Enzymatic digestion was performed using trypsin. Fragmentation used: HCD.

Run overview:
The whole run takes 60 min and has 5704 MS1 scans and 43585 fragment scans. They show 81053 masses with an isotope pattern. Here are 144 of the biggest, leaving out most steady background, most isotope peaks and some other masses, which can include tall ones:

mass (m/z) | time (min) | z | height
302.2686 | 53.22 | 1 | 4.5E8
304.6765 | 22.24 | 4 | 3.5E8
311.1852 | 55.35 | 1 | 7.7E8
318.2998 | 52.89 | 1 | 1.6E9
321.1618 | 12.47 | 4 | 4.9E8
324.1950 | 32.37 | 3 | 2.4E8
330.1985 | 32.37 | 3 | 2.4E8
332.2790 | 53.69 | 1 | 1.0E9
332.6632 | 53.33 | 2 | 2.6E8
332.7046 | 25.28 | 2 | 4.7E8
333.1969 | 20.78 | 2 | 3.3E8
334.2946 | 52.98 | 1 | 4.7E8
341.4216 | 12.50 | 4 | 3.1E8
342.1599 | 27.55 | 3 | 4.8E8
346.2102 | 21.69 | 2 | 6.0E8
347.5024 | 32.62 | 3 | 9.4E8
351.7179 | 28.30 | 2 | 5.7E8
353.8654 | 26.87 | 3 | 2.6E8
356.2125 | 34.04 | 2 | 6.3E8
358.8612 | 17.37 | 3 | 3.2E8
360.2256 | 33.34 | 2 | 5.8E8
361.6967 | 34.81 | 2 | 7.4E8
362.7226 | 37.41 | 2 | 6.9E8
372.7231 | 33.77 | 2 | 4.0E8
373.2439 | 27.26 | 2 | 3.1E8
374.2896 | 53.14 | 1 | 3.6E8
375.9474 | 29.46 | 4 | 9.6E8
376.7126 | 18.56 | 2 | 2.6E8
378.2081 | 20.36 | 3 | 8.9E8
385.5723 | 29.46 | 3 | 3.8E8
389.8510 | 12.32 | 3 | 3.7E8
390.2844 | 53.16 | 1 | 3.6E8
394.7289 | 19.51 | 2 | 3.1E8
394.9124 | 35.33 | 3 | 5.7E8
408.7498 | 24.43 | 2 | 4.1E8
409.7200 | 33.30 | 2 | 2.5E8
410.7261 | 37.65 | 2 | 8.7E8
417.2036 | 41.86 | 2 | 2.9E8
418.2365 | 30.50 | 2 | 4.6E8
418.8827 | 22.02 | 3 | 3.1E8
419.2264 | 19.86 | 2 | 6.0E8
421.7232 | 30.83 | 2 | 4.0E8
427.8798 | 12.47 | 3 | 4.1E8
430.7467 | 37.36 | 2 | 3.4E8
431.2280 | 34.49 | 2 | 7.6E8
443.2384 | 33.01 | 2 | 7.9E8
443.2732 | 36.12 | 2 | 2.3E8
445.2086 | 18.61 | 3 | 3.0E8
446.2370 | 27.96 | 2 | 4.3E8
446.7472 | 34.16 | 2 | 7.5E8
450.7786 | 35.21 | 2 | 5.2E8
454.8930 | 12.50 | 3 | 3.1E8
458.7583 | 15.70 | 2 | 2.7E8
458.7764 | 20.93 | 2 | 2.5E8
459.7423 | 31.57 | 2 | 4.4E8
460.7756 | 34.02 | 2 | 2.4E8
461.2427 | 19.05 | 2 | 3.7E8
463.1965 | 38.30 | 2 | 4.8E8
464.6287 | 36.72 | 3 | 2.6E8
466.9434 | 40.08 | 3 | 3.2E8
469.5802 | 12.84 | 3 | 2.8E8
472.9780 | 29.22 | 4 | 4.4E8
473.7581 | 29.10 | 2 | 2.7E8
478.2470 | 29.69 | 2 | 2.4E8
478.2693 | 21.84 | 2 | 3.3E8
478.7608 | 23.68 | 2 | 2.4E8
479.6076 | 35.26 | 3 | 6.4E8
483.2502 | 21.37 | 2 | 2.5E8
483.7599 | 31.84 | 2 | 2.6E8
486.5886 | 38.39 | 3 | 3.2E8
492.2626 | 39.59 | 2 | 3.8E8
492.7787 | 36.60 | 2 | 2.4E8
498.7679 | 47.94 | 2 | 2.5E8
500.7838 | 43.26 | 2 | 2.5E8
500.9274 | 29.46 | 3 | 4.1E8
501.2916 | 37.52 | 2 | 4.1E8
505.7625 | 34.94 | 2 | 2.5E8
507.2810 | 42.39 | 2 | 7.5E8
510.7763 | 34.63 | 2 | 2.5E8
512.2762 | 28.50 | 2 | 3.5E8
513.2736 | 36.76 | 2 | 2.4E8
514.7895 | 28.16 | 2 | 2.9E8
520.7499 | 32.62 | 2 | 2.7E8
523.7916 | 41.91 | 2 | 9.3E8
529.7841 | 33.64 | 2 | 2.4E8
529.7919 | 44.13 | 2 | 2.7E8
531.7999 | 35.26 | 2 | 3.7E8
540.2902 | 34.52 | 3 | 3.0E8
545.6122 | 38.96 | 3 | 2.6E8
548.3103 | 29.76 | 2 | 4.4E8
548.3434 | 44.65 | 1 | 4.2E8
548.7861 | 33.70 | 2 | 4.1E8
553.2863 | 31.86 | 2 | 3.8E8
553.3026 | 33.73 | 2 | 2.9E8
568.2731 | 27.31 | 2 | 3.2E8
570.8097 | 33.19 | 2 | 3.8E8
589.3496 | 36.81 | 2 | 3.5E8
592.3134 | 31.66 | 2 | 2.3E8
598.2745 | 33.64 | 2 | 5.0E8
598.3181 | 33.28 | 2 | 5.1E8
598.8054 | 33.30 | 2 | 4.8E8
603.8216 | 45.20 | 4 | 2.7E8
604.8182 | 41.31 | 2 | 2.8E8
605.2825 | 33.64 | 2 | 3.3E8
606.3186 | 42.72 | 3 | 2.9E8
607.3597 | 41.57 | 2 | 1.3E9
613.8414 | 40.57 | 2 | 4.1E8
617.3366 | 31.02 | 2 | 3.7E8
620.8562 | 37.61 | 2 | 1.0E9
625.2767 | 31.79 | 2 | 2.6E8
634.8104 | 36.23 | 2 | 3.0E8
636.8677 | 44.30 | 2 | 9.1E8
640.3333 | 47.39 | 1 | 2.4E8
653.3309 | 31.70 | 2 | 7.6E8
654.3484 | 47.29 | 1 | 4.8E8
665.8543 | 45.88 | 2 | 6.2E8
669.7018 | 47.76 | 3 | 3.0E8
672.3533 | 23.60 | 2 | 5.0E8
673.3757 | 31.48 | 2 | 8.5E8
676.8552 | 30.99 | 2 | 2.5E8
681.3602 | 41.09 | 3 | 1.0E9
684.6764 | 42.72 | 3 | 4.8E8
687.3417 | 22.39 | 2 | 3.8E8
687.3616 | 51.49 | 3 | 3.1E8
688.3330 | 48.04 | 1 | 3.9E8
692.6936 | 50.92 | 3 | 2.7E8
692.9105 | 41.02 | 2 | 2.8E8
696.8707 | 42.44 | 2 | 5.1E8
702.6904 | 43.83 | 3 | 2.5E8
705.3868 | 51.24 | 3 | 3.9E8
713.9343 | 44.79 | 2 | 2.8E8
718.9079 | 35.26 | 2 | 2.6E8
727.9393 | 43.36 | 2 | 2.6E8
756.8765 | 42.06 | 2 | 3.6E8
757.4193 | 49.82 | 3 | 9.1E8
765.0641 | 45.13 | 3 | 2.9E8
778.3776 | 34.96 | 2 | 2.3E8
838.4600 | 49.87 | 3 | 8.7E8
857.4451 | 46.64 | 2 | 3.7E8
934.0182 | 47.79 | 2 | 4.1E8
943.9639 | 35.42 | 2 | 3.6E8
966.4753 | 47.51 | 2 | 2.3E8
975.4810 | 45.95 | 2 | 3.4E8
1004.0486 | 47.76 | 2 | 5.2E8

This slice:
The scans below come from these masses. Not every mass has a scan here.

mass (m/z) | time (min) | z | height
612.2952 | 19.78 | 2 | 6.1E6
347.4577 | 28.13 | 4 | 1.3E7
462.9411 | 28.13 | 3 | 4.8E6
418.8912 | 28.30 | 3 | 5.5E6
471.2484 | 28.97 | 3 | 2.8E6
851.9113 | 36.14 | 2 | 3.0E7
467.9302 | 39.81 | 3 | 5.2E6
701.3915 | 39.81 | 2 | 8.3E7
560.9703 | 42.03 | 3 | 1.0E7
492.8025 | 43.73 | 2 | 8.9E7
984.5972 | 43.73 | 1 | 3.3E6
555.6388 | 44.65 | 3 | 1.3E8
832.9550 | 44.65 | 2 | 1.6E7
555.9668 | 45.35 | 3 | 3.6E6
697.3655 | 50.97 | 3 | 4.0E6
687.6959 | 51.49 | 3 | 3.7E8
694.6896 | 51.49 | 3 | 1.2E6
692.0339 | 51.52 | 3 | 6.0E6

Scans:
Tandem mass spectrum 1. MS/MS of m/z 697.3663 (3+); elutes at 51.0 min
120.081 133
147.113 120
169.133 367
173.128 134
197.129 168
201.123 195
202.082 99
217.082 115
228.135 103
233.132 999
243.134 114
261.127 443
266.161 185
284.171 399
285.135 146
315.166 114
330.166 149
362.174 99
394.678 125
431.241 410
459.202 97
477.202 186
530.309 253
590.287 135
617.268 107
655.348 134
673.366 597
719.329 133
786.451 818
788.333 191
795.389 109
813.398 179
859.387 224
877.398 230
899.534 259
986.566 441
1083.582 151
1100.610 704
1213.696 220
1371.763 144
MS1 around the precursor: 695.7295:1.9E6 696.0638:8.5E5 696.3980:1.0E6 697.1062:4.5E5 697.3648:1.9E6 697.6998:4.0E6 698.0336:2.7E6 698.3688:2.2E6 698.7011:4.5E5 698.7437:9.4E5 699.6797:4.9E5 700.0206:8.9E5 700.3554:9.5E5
Best match: M[Oxidation]LTDLESAINSLIE[Methyl]VFHK
Certainty: fairly high, 90%
Peak assignments:
147.11: y1
284.17: y2
431.24: y3
530.31: y4
673.37: y5
786.45: y6
899.53: y7
986.57: y8
1100.61: y9
1213.70: y10
1371.76: y12
261.13: b2
362.17: b3
477.20: b4
590.29: b5
719.33: b6
877.40: b8
266.16: y2-H2O
1083.58: y9-NH3
197.13: b2-CH4SO
813.40: b8-CH4SO
859.39: b8-H2O
233.13: a2
173.13: int. SL-CO
201.12: int. SL
202.08: int. NS
217.08: int. TD
228.14: int. IN
243.13: int. LE
285.14: int. FH
315.17: int. INS
330.17: int. LTD
120.08: imm F

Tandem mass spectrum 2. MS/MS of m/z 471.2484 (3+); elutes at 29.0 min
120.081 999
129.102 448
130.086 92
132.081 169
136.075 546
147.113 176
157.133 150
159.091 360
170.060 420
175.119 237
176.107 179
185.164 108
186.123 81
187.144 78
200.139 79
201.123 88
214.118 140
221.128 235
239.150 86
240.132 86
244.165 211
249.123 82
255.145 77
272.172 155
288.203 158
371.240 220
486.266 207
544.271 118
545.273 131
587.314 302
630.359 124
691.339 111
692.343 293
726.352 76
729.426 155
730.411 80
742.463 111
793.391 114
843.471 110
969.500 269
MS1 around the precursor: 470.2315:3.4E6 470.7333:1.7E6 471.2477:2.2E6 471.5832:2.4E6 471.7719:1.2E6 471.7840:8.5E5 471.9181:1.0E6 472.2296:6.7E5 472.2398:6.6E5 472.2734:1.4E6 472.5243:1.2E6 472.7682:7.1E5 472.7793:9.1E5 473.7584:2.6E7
Best match: WQKPGDITDVPR
Certainty: high, 99%
Peak assignments:
175.12: y1
272.17: y2
371.24: y3
186.12: y3(2+)
486.27: y4
587.31: y5
969.50: y9
255.15: y2-NH3
159.09: imm W

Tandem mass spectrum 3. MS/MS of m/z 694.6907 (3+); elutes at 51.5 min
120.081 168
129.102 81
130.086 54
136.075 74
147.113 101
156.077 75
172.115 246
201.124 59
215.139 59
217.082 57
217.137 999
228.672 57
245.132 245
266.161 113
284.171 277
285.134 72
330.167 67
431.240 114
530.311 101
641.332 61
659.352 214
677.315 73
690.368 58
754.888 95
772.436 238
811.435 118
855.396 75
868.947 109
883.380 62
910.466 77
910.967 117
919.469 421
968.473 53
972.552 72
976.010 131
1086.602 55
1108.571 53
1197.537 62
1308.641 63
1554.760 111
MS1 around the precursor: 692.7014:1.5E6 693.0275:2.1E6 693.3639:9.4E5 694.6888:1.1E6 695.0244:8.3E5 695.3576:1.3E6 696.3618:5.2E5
Against scan 1, the neutral mass is about 8.03 Da lighter. The peaks in common include that scan's y1, y2, y3 and y4.
Best match: MLTDLESAINSLIEVFHK with a sodium ion in place of a proton (+21.982 Da) (unlocalised)
Certainty: fairly high, 90%
Peak assignments:
147.11: y1
284.17: y2
431.24: y3
530.31: y4
659.35: y5
772.44: y6
972.55: y8
1086.60: y9
754.89: y13(2+)
811.44: y14(2+)
868.95: y15(2+)
919.47: y16(2+)
976.01: y17(2+)
245.13: b2
883.38: b8
1197.54: b11
968.47: b17(2+)
129.10: y1-H2O
130.09: y1-NH3
266.16: y2-H2O
910.47: y16-H2O(2+)
217.14: a2
201.12: int. SL
215.14: int. LT
217.08: int. TD
285.13: int. FH
330.17: int. LTD
120.08: imm F
910.97: y16-H2O(2+)+i

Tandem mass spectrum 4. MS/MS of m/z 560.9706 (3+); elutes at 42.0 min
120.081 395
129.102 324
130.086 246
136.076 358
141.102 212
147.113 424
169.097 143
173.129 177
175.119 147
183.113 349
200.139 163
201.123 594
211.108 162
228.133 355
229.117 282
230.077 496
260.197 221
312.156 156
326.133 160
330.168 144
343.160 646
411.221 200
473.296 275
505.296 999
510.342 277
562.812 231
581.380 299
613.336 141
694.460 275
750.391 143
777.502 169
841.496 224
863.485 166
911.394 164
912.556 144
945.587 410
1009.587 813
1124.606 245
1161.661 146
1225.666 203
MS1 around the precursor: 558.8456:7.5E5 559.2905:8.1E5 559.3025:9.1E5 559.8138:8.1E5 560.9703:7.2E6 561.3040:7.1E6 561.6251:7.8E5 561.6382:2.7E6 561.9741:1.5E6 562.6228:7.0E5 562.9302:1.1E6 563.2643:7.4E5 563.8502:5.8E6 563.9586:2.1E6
Best match: INDLTDPAM[Oxidation]LAHLLK
Certainty: high, 99%
Peak assignments:
147.11: y1
260.20: y2
510.34: y4
581.38: y5
694.46: y6
841.50: y7
1009.59: y9
505.30: y9(2+)
1124.61: y10
562.81: y10(2+)
1225.67: y11
613.34: y11(2+)
228.13: b2
343.16: b3
129.10: y1-H2O
130.09: y1-NH3
777.50: y7-CH4SO
945.59: y9-CH4SO
473.30: y9-CH4SO(2+)
1161.66: y11-CH4SO
211.11: b2-NH3
326.13: b3-NH3
200.14: a2
141.10: int. PA-CO
169.10: int. PA
201.12: int. DL-CO
229.12: int. DL
230.08: int. ND
312.16: int. DLT-H2O
330.17: int. DLT

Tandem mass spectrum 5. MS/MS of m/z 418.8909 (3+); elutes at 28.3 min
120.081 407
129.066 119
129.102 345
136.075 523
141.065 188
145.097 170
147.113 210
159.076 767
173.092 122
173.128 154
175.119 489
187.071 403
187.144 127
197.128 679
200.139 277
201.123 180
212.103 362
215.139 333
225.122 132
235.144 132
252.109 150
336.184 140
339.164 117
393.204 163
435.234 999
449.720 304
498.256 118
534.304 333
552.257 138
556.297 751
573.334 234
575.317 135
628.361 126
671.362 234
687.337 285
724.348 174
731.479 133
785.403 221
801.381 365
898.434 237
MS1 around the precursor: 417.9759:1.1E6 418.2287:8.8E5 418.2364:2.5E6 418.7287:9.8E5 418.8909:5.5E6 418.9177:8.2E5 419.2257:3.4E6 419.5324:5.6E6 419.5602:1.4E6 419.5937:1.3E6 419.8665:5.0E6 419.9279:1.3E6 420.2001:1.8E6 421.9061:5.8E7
Best match: ELNINHVPYR
Certainty: high, 99%
Peak assignments:
175.12: y1
435.23: y3
534.30: y4
671.36: y5
336.18: y5(2+)
785.40: y6
393.20: y6(2+)
498.26: y8-NH3(2+)
225.12: b2-H2O
339.16: b3-H2O
215.14: a2
136.08: imm Y

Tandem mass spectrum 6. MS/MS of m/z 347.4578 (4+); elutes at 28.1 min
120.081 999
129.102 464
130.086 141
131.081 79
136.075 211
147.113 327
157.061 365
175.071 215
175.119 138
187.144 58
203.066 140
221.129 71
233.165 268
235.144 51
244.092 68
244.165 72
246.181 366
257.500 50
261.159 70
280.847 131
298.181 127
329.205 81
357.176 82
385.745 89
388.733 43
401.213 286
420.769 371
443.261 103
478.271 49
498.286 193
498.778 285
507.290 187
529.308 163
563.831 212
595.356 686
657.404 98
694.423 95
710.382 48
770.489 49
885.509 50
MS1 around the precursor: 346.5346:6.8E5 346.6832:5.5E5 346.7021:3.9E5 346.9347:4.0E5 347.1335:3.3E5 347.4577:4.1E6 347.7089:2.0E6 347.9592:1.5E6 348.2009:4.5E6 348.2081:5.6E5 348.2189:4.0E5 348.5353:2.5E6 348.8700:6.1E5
Best match: IFLQDIKKPER
Certainty: high, 99%
Peak assignments:
175.12: y1
401.21: y3
529.31: y4
657.40: y5
329.21: y5(2+)
770.49: y6
385.75: y6(2+)
257.50: y6(3+)
885.51: y7
443.26: y7(2+)
507.29: y8(2+)
563.83: y9(2+)
261.16: b2
498.29: y8-H2O(2+)
498.78: y8-NH3(2+)
233.17: a2
244.09: int. QD
357.18: int. LQD
120.08: imm F

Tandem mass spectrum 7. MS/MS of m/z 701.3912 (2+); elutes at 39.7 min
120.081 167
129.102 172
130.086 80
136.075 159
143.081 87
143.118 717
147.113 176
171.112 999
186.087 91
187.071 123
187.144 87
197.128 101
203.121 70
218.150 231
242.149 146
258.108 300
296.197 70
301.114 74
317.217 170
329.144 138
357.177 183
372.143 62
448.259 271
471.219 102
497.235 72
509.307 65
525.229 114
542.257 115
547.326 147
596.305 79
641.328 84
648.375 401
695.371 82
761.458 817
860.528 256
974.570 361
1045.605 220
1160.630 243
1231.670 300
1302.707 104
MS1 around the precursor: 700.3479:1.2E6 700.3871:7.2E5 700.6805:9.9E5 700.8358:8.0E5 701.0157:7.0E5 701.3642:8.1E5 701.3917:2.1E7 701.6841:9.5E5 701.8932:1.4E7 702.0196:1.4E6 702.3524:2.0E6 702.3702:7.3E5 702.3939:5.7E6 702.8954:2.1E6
Best match: VAADANVITVMVAK
Certainty: high, 99%
Peak assignments:
147.11: y1
218.15: y2
317.22: y3
448.26: y4
547.33: y5
648.38: y6
761.46: y7
860.53: y8
974.57: y9
1045.61: y10
1160.63: y11
1231.67: y12
1302.71: y13
171.11: b2
242.15: b3
357.18: b4
542.26: b6
641.33: b7
129.10: y1-H2O
130.09: y1-NH3
525.23: b6-NH3
143.12: a2
143.08: int. AA
186.09: int. AN
187.07: int. AD
258.11: int. AAD
301.11: int. DAN
329.14: int. AADA

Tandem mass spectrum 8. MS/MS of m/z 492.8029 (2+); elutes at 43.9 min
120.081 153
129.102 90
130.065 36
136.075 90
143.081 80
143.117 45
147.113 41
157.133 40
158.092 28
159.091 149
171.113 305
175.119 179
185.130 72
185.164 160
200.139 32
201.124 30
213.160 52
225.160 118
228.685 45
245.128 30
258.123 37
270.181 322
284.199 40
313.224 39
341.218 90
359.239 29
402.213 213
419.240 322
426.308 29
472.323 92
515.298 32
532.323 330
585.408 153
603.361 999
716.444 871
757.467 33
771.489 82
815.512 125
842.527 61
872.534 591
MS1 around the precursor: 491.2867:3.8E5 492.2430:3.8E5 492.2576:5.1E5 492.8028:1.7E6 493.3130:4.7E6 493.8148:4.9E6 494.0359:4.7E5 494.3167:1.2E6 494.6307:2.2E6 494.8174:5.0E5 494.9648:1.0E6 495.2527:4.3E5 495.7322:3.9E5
Best match: AAAWLLLAR
Certainty: fairly high, 90%
Peak assignments:
175.12: y1
359.24: y3
472.32: y4
585.41: y5
771.49: y6
842.53: y7
143.08: b2
158.09: y1-NH3
159.09: imm W

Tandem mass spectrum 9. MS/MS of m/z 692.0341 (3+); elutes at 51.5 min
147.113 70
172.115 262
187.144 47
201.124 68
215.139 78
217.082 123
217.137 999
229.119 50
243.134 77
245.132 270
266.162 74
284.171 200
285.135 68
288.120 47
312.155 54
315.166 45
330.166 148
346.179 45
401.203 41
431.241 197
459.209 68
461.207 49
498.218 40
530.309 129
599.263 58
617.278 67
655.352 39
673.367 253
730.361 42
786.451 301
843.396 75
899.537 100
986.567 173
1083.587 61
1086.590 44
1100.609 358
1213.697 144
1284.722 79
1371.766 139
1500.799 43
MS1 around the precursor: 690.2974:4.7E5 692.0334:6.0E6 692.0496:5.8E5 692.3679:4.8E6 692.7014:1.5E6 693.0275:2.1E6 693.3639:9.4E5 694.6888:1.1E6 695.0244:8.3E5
Against scan 1, this peptide measures about 16.00 Da lighter. The peaks in common include that scan's y4, y5, y6, y7, y8, y9, y10 and y12. Shifted by that mass: that scan's b2 to 245.13, b3 to 346.18, b4 to 461.21.
Best match: MLTDLESAINSLIE[Methyl]VFHK
Certainty: fairly high, 90%
Peak assignments:
147.11: y1
284.17: y2
431.24: y3
530.31: y4
673.37: y5
786.45: y6
899.54: y7
986.57: y8
1100.61: y9
1213.70: y10
1284.72: y11
1371.77: y12
1500.80: y13
245.13: b2
346.18: b3
461.21: b4
266.16: y2-H2O
655.35: y5-H2O
1083.59: y9-NH3
843.40: b8-H2O
217.14: a2
187.14: int. LT-CO
201.12: int. SL
215.14: int. LT
217.08: int. TD
229.12: int. DL
243.13: int. LE
285.14: int. FH
288.12: int. ESA
312.16: int. LTD-H2O
315.17: int. INS
330.17: int. LTD
401.20: int. LESA
459.21: int. TDLE

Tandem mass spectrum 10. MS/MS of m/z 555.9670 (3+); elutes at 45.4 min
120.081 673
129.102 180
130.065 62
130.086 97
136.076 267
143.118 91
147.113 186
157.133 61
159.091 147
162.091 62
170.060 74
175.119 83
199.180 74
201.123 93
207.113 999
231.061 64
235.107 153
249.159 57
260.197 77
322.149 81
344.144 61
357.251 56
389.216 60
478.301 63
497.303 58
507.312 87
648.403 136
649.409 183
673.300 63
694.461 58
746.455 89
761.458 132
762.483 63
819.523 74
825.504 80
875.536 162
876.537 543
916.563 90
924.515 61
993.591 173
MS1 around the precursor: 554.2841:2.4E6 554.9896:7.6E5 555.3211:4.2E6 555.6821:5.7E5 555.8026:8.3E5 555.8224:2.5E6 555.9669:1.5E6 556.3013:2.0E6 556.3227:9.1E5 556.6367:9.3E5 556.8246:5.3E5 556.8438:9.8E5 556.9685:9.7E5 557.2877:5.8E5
Against scan 4, the neutral mass is about 15.01 Da lighter. The peaks in common include that scan's y1, y2 and y6.
Best match: IN[Deamidated]DLTDPAMLAHLLK
Certainty: fairly high, 85%
Peak assignments:
147.11: y1
260.20: y2
694.46: y6
825.50: y7
993.59: y9
497.30: y9(2+)
344.14: b3
673.30: b6
129.10: y1-H2O
130.09: y1-NH3
201.12: a2

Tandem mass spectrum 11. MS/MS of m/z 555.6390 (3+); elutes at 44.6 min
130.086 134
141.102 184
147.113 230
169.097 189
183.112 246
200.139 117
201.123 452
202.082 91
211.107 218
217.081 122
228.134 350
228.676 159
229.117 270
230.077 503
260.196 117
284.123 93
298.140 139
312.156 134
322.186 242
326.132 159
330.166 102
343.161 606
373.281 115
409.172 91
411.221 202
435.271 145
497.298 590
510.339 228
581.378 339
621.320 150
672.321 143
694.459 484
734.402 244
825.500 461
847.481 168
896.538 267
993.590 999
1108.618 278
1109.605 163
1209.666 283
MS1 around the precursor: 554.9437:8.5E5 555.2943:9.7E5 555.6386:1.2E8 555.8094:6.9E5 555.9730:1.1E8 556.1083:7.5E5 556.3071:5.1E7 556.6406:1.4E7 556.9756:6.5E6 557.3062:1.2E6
Against scan 10, this peptide measures about 0.98 Da lighter. Shared peaks include scan 10's y1, y2, y6, y7, y9 and y9(2+). Shifted by that mass: that scan's b3 to 343.16, b6 to 672.32.
Best match: INDLTDPAMLAHLLK
Certainty: high, 99%
Peak assignments:
147.11: y1
260.20: y2
373.28: y3
510.34: y4
581.38: y5
694.46: y6
825.50: y7
896.54: y8
993.59: y9
497.30: y9(2+)
1108.62: y10
1209.67: y11
228.13: b2
343.16: b3
672.32: b6
130.09: y1-NH3
211.11: b2-NH3
326.13: b3-NH3
200.14: a2
141.10: int. PA-CO
169.10: int. PA
201.12: int. DL-CO
202.08: int. ND-CO
217.08: int. TD
229.12: int. DL
230.08: int. ND
284.12: int. DPA
312.16: int. DLT-H2O
322.19: int. LAH
330.17: int. DLT
435.27: int. LAHL
621.32: int. PAMLAH

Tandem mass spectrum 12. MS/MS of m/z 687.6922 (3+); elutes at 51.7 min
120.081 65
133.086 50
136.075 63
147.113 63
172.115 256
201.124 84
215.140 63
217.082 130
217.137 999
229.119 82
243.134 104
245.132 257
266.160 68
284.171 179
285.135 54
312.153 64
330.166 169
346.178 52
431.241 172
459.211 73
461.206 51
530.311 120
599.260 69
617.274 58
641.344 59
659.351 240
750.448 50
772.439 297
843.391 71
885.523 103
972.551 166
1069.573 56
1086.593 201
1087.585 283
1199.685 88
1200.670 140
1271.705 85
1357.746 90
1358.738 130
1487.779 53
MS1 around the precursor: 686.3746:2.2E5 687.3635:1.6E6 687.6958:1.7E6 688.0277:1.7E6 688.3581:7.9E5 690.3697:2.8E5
Compared with scan 9, the neutral mass is about 13.03 Da lighter. Recurring here: that scan's b2, b3, b4, y1, y2, y3 and y4. Moved by the same mass: scan 9's y9 to 1087.59, y10 to 1200.67, y11 to 1271.71, y12 to 1358.74, y13 to 1487.78.
Best match: MLTDLESAIN[Deamidated]SLIEVFHK
Certainty: fairly high, 95%
Peak assignments:
147.11: y1
284.17: y2
431.24: y3
530.31: y4
659.35: y5
772.44: y6
885.52: y7
972.55: y8
1087.59: y9
1200.67: y10
1271.71: y11
1358.74: y12
1487.78: y13
245.13: b2
346.18: b3
461.21: b4
266.16: y2-H2O
641.34: y5-H2O
1069.57: y9-H2O
843.39: b8-H2O
217.14: a2
201.12: int. SL
215.14: int. LT
217.08: int. TD
229.12: int. DL
243.13: int. LE
285.14: int. FH
330.17: int. LTD
459.21: int. TDLE
120.08: imm F

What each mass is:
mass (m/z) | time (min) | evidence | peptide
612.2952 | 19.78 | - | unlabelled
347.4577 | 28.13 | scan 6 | IFLQDIKKPER
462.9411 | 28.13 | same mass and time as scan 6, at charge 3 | IFLQDIKKPER
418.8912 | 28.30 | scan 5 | ELNINHVPYR
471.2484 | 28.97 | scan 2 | WQKPGDITDVPR
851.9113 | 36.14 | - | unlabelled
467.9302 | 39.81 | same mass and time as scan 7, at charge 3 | VAADANVITVMVAK
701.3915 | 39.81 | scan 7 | VAADANVITVMVAK
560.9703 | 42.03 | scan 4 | INDLTDPAM[Oxidation]LAHLLK
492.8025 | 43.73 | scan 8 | AAAWLLLAR
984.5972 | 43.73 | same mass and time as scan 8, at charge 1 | AAAWLLLAR
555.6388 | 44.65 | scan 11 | INDLTDPAMLAHLLK
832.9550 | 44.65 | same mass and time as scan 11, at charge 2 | INDLTDPAMLAHLLK
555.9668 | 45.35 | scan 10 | IN[Deamidated]DLTDPAMLAHLLK
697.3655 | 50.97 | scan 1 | M[Oxidation]LTDLESAINSLIE[Methyl]VFHK
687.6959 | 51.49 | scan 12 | MLTDLESAIN[Deamidated]SLIEVFHK
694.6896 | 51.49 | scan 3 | MLTDLESAINSLIEVFHK plus a sodium ion in place of a proton (+21.982 Da), site not determined
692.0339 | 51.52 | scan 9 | MLTDLESAINSLIE[Methyl]VFHK